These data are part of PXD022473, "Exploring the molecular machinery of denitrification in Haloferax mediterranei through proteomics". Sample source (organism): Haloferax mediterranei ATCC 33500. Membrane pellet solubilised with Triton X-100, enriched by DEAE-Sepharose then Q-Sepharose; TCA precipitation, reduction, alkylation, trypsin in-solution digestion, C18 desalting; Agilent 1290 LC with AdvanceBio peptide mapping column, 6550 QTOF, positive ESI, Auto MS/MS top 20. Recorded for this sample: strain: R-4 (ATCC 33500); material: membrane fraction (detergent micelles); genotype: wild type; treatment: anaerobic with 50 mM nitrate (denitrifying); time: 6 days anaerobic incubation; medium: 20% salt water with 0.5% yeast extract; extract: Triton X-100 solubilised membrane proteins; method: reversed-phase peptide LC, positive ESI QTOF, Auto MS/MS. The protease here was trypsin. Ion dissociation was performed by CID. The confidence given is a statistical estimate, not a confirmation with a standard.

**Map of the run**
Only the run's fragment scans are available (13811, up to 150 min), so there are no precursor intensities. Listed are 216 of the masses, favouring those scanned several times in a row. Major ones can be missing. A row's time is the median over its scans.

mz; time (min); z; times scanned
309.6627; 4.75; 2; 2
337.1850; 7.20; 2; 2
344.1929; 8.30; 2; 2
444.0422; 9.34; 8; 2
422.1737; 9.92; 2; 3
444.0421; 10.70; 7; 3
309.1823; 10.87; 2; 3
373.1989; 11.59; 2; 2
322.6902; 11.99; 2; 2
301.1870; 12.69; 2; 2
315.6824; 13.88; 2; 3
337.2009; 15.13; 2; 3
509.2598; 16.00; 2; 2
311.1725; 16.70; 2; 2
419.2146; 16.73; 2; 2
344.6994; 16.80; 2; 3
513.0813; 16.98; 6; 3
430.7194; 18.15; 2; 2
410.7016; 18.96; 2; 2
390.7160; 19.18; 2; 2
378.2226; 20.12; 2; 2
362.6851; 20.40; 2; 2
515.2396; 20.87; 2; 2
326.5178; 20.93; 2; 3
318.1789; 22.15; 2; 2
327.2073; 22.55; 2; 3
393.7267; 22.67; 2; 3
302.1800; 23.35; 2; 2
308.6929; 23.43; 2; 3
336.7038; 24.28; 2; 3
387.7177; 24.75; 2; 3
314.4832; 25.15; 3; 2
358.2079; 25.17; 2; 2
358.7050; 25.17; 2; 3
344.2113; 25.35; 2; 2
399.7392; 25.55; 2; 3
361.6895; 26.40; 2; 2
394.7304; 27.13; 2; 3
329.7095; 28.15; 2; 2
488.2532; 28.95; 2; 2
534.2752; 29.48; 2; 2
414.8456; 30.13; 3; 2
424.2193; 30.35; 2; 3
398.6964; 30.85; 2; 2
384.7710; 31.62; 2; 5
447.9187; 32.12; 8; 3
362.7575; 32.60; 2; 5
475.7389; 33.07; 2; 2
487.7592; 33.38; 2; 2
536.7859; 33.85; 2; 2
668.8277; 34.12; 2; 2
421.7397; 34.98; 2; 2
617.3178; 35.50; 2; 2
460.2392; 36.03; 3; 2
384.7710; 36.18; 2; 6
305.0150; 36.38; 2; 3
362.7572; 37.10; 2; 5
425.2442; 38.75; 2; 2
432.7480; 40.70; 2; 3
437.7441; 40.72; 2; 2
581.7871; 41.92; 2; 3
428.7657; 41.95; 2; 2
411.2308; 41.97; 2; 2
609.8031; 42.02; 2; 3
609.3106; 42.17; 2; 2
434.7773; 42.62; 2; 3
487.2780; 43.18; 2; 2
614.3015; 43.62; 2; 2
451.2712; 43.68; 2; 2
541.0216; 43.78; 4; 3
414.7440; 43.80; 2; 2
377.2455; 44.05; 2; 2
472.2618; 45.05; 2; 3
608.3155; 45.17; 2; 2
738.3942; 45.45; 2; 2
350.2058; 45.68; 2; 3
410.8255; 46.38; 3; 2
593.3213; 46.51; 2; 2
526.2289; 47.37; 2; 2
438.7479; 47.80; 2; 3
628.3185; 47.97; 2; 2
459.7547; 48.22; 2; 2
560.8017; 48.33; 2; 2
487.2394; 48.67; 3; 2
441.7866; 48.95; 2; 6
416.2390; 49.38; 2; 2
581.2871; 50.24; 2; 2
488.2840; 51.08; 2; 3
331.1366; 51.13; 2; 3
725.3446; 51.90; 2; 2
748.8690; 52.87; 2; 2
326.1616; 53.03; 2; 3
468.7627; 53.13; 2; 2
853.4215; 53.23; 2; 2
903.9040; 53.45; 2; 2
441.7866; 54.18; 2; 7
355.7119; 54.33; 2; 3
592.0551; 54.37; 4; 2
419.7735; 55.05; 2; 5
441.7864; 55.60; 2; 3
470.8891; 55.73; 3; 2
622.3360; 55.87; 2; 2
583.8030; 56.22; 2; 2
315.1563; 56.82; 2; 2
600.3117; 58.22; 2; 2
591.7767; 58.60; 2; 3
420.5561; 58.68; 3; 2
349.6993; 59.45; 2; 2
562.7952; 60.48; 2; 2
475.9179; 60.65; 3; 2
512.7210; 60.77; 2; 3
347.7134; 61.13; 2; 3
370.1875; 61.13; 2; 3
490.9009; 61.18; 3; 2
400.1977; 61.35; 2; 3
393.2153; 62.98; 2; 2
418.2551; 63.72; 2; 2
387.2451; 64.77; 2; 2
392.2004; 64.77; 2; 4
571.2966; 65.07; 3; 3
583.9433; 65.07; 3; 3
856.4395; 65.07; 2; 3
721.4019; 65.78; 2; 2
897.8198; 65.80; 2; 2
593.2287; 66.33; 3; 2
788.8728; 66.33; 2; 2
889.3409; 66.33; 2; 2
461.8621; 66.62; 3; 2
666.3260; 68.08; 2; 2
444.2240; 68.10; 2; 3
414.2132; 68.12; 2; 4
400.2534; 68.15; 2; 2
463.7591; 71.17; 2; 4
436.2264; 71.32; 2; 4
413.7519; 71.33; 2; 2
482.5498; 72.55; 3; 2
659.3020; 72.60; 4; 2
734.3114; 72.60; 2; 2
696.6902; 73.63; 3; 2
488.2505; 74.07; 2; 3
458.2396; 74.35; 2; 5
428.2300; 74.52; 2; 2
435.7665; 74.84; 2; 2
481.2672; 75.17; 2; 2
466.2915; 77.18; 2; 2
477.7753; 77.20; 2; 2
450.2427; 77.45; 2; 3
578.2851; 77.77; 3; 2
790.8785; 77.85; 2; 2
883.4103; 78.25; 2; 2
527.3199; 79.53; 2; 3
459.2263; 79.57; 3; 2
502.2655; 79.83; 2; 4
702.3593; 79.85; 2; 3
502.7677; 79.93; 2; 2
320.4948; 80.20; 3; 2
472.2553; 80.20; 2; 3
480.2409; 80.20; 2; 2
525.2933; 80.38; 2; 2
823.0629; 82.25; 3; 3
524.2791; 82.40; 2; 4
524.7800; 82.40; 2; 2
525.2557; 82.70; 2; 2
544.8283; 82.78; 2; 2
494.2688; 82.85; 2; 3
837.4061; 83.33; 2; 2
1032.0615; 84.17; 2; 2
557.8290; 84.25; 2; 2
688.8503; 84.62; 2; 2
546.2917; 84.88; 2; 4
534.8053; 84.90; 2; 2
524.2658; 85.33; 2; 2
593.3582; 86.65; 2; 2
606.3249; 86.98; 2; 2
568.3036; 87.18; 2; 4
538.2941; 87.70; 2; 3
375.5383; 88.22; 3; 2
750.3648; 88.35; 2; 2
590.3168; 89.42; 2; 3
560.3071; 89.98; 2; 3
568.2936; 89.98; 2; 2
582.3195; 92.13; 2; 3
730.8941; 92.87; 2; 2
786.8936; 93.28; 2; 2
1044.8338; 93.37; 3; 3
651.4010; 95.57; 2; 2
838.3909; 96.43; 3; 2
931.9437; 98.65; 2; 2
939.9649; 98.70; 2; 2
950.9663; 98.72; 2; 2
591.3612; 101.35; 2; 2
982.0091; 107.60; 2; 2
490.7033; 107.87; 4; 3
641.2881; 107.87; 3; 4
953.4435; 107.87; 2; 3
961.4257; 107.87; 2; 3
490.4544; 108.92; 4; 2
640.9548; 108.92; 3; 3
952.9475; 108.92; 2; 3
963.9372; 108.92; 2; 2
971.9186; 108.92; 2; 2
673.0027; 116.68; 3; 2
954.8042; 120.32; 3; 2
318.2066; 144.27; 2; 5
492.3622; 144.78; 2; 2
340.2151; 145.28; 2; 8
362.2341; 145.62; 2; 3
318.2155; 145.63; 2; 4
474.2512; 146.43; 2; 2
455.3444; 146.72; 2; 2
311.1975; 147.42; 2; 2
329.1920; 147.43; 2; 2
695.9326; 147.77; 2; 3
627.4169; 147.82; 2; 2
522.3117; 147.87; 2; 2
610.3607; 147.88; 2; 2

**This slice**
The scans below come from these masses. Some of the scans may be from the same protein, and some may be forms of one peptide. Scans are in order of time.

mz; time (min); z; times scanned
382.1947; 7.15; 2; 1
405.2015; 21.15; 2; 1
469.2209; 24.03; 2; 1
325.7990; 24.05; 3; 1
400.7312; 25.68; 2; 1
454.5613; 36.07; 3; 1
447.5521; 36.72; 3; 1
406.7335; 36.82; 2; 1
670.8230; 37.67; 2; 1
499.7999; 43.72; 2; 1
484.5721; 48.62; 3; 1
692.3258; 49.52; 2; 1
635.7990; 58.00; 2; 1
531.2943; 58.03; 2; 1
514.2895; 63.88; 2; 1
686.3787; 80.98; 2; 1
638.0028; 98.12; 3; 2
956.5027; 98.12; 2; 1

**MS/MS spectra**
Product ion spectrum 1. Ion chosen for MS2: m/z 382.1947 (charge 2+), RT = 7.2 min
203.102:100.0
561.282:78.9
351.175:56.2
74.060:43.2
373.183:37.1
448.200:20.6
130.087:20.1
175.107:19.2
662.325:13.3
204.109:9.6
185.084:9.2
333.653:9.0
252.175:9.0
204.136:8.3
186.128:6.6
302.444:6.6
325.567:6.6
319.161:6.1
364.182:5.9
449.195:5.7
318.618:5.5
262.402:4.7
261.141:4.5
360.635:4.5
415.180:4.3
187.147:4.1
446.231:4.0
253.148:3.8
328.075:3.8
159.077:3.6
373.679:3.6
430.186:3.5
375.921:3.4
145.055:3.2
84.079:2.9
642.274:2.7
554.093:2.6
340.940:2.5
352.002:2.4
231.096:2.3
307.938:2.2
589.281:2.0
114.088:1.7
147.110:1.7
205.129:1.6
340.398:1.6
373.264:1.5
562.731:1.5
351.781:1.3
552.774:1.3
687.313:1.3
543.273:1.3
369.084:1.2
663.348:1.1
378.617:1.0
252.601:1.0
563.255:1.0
Proposed sequence: TTLEDGK
Confidence: firm, 99%
Source protein: Thermosome, alpha subunit (thsA, I3R0X3)
Peak labels:
203.10  b2
561.28  y5
74.06  a1
373.18  precursor-H2O(2+)
448.20  y4
130.09  y1-NH3
175.11  a2
662.33  y6
204.14  y2
319.16  y3
415.18  internal LEDG
373.68  precursor-NH3(2+)
430.19  y4-H2O
84.08  Imm-K-NH3
543.27  y5-H2O

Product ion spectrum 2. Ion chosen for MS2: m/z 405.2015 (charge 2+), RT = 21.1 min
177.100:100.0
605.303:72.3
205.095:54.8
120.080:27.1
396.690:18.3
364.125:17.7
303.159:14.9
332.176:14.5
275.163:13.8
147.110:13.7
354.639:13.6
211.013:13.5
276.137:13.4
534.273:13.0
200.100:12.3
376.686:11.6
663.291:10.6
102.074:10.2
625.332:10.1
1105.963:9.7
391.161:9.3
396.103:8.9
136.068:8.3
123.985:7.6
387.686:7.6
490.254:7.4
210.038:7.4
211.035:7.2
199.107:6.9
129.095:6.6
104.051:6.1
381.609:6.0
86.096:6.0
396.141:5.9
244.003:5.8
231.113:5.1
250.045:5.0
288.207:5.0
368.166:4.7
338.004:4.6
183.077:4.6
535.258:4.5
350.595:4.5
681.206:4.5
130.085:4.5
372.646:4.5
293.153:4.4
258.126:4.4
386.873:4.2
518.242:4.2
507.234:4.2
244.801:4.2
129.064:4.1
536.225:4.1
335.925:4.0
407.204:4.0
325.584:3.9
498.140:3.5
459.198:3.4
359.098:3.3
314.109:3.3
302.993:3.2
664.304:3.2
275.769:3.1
Proposed sequence: unidentified

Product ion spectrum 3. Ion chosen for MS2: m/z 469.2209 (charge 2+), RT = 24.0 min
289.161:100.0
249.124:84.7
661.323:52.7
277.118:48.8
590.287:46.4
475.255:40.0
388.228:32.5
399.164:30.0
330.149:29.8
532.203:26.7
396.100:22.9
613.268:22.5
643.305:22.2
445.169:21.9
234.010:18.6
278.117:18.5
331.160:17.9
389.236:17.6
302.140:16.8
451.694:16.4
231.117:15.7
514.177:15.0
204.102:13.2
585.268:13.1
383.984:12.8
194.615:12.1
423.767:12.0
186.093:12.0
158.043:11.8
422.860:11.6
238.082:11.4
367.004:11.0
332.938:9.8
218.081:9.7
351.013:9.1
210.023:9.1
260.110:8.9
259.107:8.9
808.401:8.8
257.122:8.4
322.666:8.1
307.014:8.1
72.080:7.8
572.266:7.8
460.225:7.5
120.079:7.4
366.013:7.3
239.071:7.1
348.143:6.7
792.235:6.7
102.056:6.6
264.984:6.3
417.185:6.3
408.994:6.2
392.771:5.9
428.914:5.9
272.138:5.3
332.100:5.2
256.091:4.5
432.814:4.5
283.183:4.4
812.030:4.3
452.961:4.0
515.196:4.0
Proposed sequence: EFADSVGGR
Confidence: firm, 99%
Source protein: Thermosome, alpha subunit (thsA, I3R0X3)
Peak labels:
289.16  y3
249.12  a2
661.32  y7
277.12  b2
590.29  y6
475.26  y5
388.23  y4
330.15  b3-H2O
532.20  b5-H2O
643.31  y7-H2O
445.17  b4-H2O
331.16  y7(2+)
194.62  y4(2+)
259.11  b2-H2O
808.40  y8
72.08  Imm-V
572.27  y6-H2O
460.23  precursor-H2O(2+)
120.08  Imm-F
102.06  a1
272.14  y3-NH3

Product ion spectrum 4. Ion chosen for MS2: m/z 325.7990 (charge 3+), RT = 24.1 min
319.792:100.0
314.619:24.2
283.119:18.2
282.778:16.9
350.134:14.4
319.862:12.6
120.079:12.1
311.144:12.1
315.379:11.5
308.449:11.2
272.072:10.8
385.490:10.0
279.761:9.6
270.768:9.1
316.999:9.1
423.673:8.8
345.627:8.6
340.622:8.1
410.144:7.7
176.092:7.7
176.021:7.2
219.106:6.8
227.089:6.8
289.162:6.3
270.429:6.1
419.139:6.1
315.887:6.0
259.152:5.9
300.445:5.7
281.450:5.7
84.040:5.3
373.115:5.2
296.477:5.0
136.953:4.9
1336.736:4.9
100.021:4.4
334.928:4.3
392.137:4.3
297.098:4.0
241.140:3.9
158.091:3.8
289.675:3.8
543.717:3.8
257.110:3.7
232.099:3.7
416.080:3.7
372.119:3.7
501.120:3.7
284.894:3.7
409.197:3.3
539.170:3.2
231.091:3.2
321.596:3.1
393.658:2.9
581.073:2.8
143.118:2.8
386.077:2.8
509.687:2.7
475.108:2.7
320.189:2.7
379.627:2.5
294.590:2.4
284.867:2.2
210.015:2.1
Proposed sequence: EFADSVGGR plus a calcium ion in place of two protons (+37.947 Da), site not determined
Confidence: good, 90%
Source protein: Thermosome, alpha subunit (thsA, I3R0X3)
Peak labels:
319.79  precursor-H2O(3+)
314.62  y6(2+)
350.13  y7(2+)
120.08  Imm-F
423.67  y8(2+)
289.16  y3
158.09  y1-NH3
501.12  b4

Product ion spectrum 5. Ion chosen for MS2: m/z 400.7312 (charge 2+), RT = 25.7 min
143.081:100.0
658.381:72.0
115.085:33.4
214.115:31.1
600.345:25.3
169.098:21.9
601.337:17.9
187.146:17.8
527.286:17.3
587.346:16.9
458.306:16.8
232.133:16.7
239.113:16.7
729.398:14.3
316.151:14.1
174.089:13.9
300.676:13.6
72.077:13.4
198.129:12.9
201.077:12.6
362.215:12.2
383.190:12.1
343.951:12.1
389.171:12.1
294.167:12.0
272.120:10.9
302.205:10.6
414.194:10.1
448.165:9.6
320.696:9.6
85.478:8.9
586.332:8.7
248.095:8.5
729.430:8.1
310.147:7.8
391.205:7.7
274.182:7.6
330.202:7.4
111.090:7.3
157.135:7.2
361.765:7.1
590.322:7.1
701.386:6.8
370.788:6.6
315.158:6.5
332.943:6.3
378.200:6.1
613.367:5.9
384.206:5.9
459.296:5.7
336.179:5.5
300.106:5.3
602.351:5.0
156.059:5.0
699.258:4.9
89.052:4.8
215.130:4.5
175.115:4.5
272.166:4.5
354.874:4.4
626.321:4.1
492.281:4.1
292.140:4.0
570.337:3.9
Proposed sequence: AAAEALVR
Confidence: good, 90%
Source protein: SDR family oxidoreductase (sdr, I3R7M2)
Peak labels:
143.08  b2
658.38  y6
115.09  a2
214.12  b3
527.29  b6
587.35  y5
458.31  y4
72.08  Imm-V
272.12  internal AAE
414.19  b5
320.70  y6-H2O(2+)
729.43  y7
274.18  y2
175.12  y1

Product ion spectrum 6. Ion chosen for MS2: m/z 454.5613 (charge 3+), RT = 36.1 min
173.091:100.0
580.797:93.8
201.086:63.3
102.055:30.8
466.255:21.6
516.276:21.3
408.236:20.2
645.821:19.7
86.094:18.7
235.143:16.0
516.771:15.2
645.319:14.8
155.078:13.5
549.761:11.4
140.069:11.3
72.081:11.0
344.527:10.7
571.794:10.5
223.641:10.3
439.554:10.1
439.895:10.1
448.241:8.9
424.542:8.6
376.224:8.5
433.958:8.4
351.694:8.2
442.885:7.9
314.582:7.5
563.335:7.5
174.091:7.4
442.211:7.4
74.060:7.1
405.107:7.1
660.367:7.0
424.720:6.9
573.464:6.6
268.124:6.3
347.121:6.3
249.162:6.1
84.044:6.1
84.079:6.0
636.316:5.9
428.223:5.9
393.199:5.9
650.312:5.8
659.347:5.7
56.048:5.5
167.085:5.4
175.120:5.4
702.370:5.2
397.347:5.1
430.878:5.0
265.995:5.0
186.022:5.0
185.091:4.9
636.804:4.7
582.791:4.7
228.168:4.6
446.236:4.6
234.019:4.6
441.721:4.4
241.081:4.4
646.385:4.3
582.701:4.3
Proposed sequence: AEETDLEELRR isolated at M+1
Confidence: firm, 99%
Source protein: Pyridoxal 5'-phosphate synthase subunit PdxS (snz1, I3R722)
Peak labels:
173.09  a2
580.80  y9(2+)
201.09  b2
102.06  Imm-E
516.28  y8(2+)
408.24  y6(2+)
645.82  y10(2+) M+1
86.09  Imm-L/I
645.32  y10(2+)
571.79  y9-H2O(2+)
351.69  y5(2+)
74.06  Imm-T
84.04  Imm-E-H2O
636.32  y10-H2O(2+)
175.12  y1
636.80  y10-NH3(2+)

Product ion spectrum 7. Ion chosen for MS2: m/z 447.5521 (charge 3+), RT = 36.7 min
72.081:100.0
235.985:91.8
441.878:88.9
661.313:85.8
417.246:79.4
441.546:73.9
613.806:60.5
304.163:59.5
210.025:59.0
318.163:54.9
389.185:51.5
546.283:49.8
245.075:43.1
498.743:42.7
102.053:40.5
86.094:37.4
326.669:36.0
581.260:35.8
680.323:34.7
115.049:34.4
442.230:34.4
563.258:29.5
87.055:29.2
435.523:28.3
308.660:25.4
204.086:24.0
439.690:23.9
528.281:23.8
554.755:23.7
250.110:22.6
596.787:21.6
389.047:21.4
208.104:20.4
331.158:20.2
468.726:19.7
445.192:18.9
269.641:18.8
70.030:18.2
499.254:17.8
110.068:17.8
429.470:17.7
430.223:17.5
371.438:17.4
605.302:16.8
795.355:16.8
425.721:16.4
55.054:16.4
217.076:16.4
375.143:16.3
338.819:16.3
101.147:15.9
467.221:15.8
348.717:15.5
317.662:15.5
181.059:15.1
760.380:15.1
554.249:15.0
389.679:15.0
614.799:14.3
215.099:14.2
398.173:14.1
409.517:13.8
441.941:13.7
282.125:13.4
Proposed sequence: GGTEHVVDELER
Confidence: firm, 99%
Source protein: Thermosome, alpha subunit (thsA, I3R0X3)
Peak labels:
72.08  Imm-V
441.88  precursor-NH3(3+)
661.31  y5
417.25  y3
441.55  precursor-H2O(3+)
613.81  y10(2+)
304.16  y2
389.19  b8-H2O(2+)
546.28  y4
245.08  internal DE
102.05  Imm-E
86.09  Imm-L/I
581.26  b6
680.32  b7
115.05  b2
563.26  b6-H2O
87.06  a2
528.28  y4-H2O
554.76  y9-NH3(2+)
331.16  y5(2+)
110.07  Imm-H
430.22  y7(2+)
605.30  y10-NH3(2+)
795.36  b8
467.22  internal TEHV
760.38  y6
215.10  internal VD
282.13  b6-H2O(2+)

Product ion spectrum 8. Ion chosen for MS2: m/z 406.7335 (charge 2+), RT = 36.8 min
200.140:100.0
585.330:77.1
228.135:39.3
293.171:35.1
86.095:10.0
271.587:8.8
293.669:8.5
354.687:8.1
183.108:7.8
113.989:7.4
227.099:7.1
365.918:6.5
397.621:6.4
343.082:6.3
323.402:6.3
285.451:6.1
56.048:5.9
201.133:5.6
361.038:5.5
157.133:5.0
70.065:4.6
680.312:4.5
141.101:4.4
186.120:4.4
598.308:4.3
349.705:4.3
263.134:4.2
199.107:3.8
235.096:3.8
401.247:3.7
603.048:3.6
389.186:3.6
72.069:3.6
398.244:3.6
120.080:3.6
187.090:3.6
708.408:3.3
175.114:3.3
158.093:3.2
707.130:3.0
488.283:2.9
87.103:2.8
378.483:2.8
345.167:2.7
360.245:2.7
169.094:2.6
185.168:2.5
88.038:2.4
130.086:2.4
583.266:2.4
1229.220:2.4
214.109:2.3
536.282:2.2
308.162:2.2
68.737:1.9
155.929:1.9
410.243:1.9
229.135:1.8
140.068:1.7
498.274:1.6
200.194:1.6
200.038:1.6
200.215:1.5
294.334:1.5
Proposed sequence: NLPEALR
Confidence: speculative, 35%
Other possibilities: something unlisted [fair, 65%]
Source protein: Pyridoxal 5'-phosphate synthase subunit PdxS (snz1, I3R722), if the peptide is right
Peak labels:
200.14  a2
585.33  y5
228.14  b2
293.17  y5(2+)
86.10  Imm-L/I
70.07  Imm-P
158.09  y1-NH3
488.28  y4
308.16  b3-NH3

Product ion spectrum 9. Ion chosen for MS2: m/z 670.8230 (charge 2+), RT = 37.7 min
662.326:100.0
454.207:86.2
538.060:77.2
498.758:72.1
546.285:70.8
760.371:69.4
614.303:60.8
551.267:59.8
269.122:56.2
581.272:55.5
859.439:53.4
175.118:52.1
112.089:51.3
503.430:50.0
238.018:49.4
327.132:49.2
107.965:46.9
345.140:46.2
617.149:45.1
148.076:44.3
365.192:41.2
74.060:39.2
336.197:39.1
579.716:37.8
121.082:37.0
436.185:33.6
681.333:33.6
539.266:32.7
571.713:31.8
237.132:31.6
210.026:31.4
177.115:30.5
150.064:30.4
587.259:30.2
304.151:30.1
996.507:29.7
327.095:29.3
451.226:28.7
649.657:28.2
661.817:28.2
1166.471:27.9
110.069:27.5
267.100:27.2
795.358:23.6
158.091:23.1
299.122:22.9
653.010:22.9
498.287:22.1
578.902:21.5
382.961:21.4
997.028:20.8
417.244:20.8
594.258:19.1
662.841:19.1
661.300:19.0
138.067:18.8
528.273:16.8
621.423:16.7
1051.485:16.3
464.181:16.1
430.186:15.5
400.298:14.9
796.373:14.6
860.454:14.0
The same neutral mass as scan 7, at another charge. Shared peaks include that scan's b6, b8, y3, y4 and y6.
Proposed sequence: GGTEHVVDELER
Confidence: firm, 99%
Source protein: Thermosome, alpha subunit (thsA, I3R0X3)
Peak labels:
498.76  y8(2+)
546.29  y4
760.37  y6
581.27  b6
859.44  y7
175.12  y1
327.13  b4-H2O
345.14  b4
74.06  Imm-T
996.51  y8
451.23  internal HVVD
661.82  precursor-H2O(2+)
110.07  Imm-H
795.36  b8
158.09  y1-NH3
417.24  y3
528.27  y4-H2O
464.18  b5-H2O

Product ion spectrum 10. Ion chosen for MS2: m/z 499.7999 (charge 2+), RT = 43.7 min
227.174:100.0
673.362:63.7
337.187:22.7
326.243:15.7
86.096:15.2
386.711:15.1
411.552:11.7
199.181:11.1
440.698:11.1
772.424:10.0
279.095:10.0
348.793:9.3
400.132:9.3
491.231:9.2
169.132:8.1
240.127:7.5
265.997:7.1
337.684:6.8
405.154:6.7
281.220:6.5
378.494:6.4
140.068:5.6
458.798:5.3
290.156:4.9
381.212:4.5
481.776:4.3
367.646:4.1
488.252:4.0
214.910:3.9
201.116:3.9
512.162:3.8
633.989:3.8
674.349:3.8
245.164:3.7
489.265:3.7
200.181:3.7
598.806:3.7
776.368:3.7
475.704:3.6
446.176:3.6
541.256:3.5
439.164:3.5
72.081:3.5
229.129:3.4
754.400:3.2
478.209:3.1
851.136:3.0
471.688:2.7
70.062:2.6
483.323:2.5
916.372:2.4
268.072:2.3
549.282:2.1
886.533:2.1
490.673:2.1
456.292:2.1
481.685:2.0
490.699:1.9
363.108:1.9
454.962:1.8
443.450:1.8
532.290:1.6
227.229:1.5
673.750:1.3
Proposed sequence: unidentified

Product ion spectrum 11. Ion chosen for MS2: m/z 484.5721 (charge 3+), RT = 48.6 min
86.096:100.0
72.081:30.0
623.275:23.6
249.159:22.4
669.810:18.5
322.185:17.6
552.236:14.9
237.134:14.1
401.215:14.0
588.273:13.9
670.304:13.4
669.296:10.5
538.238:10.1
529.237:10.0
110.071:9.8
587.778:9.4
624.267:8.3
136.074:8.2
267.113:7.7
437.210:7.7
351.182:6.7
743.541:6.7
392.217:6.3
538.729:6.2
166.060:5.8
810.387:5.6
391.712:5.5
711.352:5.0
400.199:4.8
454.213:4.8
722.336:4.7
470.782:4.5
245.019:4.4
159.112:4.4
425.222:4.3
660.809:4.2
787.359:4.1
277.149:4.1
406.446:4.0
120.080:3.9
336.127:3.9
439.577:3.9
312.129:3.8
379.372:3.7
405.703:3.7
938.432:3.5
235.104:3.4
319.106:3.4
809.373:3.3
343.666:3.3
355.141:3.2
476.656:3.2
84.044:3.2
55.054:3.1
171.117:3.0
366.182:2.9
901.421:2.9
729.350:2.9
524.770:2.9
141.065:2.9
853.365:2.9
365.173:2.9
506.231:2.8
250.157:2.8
Proposed sequence: unidentified

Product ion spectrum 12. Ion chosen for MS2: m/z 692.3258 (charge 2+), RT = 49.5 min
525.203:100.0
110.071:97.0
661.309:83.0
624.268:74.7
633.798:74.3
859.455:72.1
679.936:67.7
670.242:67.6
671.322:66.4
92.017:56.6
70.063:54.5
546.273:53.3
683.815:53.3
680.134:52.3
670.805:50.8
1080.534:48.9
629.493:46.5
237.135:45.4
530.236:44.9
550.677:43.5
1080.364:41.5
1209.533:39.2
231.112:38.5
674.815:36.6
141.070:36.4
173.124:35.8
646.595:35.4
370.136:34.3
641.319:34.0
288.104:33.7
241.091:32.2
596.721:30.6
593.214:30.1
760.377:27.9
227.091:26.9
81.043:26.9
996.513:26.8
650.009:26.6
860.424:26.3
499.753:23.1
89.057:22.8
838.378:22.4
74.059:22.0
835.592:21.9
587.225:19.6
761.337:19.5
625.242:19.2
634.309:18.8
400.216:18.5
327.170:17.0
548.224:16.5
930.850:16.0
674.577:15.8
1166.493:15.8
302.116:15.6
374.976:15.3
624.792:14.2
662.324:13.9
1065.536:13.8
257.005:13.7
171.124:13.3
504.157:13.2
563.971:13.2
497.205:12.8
Compared with scan 7, the neutral mass is about 43.00 Da heavier. Shared peaks include scan 7's y5 and y6. Moved by the same mass: that scan's b6 to 624.27.
Proposed sequence: [+43.0058]-GGTEHVVDELER
Confidence: fair, 65%
Other possibilities: something unlisted [speculative, 35%]
Source protein: Thermosome, alpha subunit (thsA, I3R0X3), if the peptide is right
Peak labels:
525.20  b5
110.07  Imm-H
661.31  y5
624.27  b6
633.80  y11-NH3(2+)
859.46  y7
683.82  precursor-NH3(2+)
1209.53  b11
231.11  a3
370.14  b4-H2O
241.09  b3-H2O
760.38  y6
996.51  y8
838.38  b8
74.06  Imm-T
400.22  y3-NH3
497.21  a5

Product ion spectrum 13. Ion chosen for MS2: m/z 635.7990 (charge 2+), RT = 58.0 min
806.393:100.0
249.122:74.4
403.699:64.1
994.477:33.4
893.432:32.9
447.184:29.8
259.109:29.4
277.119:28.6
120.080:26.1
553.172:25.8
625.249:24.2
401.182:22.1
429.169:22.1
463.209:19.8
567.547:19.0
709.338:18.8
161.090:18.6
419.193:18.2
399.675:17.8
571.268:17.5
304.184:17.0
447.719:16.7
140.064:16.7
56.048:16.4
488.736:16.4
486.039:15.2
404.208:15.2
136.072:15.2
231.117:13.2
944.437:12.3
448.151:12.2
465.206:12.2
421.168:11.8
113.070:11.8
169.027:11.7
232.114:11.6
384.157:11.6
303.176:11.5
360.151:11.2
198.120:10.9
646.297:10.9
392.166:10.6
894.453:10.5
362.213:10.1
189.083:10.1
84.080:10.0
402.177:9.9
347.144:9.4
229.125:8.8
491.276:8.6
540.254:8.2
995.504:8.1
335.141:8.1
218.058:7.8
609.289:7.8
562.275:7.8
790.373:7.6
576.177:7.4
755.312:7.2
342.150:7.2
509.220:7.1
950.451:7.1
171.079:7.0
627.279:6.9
Proposed sequence: EFTSPFVC[+57.0215]GAR
Confidence: firm, 99%
Source protein: Pyridoxal 5'-phosphate synthase subunit PdxS (snz1, I3R722)
Peak labels:
806.39  y7
249.12  a2
403.70  y7(2+)
994.48  y9
893.43  y8
447.18  b4-H2O
259.11  b2-H2O
277.12  b2
120.08  Imm-F
463.21  y4
709.34  y6
571.27  y10(2+)
488.74  y9-H2O(2+)
465.21  b4
303.18  y3
360.15  b3-H2O
229.13  y2-NH3
218.06  internal C[+57.0215]G
562.28  y5
790.37  b7-H2O
627.28  precursor-NH3(2+)

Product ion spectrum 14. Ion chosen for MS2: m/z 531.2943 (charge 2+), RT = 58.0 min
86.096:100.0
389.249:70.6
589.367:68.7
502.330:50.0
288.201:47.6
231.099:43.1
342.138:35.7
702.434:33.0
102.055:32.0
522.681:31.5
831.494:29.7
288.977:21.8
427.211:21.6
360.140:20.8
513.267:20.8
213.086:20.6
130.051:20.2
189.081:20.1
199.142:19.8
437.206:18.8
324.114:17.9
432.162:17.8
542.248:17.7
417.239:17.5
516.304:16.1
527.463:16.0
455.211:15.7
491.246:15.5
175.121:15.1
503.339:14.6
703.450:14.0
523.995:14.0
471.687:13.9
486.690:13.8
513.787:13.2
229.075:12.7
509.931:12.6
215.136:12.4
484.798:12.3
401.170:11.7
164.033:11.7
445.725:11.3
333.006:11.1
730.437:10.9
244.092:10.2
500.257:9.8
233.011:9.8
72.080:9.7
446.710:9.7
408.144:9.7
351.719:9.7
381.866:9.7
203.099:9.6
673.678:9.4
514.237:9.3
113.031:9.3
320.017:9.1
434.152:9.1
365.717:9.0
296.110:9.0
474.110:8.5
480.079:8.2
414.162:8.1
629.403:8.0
Proposed sequence: ETELSLTLR
Confidence: firm, 99%
Source protein: Thermosome, alpha subunit (thsA, I3R0X3)
Peak labels:
86.10  Imm-L/I
389.25  y3
589.37  y5
502.33  y4
288.20  y2
231.10  b2
102.06  a1
831.49  y7
360.14  b3
213.09  b2-H2O
542.25  b5-H2O
455.21  b4-H2O
175.12  y1
203.10  a2

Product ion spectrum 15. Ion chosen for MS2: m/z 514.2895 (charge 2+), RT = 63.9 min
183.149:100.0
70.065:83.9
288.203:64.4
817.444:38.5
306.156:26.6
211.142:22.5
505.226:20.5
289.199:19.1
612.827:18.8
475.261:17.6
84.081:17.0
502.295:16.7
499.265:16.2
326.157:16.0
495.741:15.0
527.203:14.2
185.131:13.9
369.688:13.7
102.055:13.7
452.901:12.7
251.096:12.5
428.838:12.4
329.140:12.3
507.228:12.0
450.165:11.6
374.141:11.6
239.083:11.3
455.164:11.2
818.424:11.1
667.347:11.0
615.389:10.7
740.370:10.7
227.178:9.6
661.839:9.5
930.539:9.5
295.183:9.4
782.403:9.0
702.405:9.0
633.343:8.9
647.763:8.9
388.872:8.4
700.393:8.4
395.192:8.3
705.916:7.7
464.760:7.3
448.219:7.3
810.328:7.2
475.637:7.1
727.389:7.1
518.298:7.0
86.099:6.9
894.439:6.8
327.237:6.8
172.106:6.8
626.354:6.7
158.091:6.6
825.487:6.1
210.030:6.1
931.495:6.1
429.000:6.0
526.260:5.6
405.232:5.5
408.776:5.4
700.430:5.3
Proposed sequence: PIDSLVDLR
Confidence: firm, 99%
Source protein: Thermosome, alpha subunit (thsA, I3R0X3)
Peak labels:
183.15  a2
70.07  Imm-P
288.20  y2
817.44  y7
211.14  b2
502.30  y4
615.39  y5
740.37  b7
930.54  y8
702.41  y6
395.19  b4-H2O
86.10  Imm-L/I
158.09  y1-NH3

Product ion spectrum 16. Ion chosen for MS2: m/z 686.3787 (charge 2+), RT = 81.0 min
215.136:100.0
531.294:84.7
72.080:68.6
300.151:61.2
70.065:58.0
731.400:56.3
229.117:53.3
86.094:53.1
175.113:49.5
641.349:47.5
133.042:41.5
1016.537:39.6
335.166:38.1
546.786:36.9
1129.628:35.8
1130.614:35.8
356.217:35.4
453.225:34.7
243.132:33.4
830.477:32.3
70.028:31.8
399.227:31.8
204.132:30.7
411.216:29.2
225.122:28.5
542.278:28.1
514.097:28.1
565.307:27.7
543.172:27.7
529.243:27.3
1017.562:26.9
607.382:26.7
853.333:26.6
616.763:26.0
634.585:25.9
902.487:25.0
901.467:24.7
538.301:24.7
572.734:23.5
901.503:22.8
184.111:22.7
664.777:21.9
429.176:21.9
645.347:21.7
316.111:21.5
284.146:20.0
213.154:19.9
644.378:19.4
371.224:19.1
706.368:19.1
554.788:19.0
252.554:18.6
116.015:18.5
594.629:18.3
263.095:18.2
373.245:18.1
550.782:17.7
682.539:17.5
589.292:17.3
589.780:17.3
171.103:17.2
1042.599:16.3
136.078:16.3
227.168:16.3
Proposed sequence: EIIDAVSIPVMGK
Confidence: firm, 99%
Source protein: Pyridoxal 5'-phosphate synthase subunit PdxS (snz1, I3R722)
Peak labels:
215.14  a2
531.29  y5
72.08  Imm-V
300.15  internal IDA
70.07  Imm-P
731.40  y7
229.12  internal ID
86.09  Imm-L/I
641.35  b6
1016.54  y10
335.17  y3
1129.63  y11
356.22  b3
453.23  b4-H2O
243.13  b2
830.48  y8
204.13  y2
225.12  b2-H2O
542.28  b5
565.31  y11(2+)
901.50  y9
644.38  y6
371.22  internal AVSI

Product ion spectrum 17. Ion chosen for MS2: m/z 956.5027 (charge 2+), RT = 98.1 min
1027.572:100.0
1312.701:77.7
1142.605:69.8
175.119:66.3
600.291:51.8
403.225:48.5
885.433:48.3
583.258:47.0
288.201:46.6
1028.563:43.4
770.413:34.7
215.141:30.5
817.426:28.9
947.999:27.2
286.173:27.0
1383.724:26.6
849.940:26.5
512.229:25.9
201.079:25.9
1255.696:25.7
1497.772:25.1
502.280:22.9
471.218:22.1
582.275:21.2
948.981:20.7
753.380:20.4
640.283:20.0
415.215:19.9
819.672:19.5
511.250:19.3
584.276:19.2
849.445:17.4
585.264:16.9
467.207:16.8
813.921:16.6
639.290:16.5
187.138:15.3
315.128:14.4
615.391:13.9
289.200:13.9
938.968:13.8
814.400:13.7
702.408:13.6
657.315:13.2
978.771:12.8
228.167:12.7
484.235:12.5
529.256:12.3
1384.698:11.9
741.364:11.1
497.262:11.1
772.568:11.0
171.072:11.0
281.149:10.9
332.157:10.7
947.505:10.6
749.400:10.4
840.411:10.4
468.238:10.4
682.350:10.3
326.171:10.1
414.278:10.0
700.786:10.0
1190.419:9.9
Relative to scan 15, the neutral mass is about 884.43 Da heavier. The peaks in common include that scan's y2, y5, y6 and y7.
Proposed sequence: TLAENAGLDPIDSLVDLR
Confidence: firm, 99%
Source protein: Thermosome, alpha subunit (thsA, I3R0X3)
Peak labels:
1027.57  y9
1312.70  y12
1142.61  y10
175.12  y1
600.29  b6
403.23  y3
885.43  b9
583.26  b6-NH3
288.20  y2
770.41  b8
215.14  b2
817.43  y7
948.00  precursor-NH3(2+)
286.17  b3
1383.72  y13
849.94  y16(2+) M+1
512.23  b5-NH3
1255.70  y11
1497.77  y14
582.28  b6-H2O
753.38  b8-NH3
640.28  b7-NH3
415.22  b4
511.25  b5-H2O
849.45  y16(2+)
813.92  y15(2+)
315.13  internal AEN
615.39  y5
702.41  y6
657.32  b7
529.26  b5
947.51  precursor-H2O(2+)
749.40  y14(2+)
326.17  internal LDP

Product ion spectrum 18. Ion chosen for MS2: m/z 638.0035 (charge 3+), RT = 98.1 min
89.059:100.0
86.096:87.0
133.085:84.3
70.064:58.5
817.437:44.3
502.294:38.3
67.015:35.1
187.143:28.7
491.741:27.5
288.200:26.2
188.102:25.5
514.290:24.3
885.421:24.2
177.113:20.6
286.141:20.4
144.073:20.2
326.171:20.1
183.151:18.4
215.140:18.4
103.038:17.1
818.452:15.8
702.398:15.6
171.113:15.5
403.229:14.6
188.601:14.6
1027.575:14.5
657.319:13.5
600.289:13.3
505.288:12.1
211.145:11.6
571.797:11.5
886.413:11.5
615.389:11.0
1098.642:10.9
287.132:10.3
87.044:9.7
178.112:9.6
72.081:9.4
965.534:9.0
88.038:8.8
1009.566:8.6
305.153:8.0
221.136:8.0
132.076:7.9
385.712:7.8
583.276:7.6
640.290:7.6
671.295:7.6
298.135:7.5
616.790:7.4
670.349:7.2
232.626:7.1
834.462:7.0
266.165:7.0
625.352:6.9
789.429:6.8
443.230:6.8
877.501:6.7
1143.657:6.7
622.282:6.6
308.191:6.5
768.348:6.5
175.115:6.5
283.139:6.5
Same neutral mass as scan 17, at another charge and at about the same time. The peaks in common include that scan's b9, y1, y2, y3, y5, y6, y7 and y9.
Proposed sequence: TLAENAGLDPIDSLVDLR
Confidence: firm, 99%
Source protein: Thermosome, alpha subunit (thsA, I3R0X3)
Peak labels:
86.10  Imm-L/I
70.06  Imm-P
817.44  y7
502.29  y4
187.14  a2
288.20  y2
514.29  y9(2+)
885.42  b9
286.14  internal GLD
326.17  internal LDP
215.14  b2
702.40  y6
171.11  internal GL
403.23  y3
1027.58  y9
657.32  b7
600.29  b6
505.29  y9-H2O(2+)
571.80  y10(2+)
615.39  y5
72.08  Imm-V
88.04  Imm-D
1009.57  y9-H2O
583.28  b6-NH3
640.29  b7-NH3
625.35  internal PIDSLV
308.19  y5(2+)
175.12  y1

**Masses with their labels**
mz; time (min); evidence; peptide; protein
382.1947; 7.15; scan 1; TTLEDGK; thsA
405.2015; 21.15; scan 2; unknown; -
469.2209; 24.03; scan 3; EFADSVGGR; thsA
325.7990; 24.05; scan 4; EFADSVGGR plus a calcium ion in place of two protons (+37.947 Da), site not determined; thsA
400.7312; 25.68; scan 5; AAAEALVR; sdr
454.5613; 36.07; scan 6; AEETDLEELRR isolated at M+1; snz1
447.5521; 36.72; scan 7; GGTEHVVDELER; thsA
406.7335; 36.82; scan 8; NLPEALR (only a guess); snz1, if the peptide is right
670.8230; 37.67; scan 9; GGTEHVVDELER; thsA
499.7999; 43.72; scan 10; unknown; -
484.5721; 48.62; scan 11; unknown; -
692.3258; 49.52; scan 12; [+43.0058]-GGTEHVVDELER (uncertain); thsA, if the peptide is right
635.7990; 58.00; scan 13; EFTSPFVC[+57.0215]GAR; snz1
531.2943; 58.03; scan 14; ETELSLTLR; thsA
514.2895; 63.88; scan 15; PIDSLVDLR; thsA
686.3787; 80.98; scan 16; EIIDAVSIPVMGK; snz1
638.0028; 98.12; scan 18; TLAENAGLDPIDSLVDLR; thsA
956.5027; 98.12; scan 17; TLAENAGLDPIDSLVDLR; thsA

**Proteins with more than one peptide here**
- Scans 1, 3, 4, 7, 9, 14, 15, 17 and 18: 6 peptides of Thermosome, alpha subunit (thsA, I3R0X3). These scans cover residues 376-387, 398-404, 413-430 and 448-465 of its 560 residues. Scan 12 may belong here too.
- Scans 6, 13 and 16: 3 peptides of Pyridoxal 5'-phosphate synthase subunit PdxS (snz1, I3R722). These scans cover residues 2-12, 77-89 and 128-138 of its 302 residues. Scan 8 may belong here too.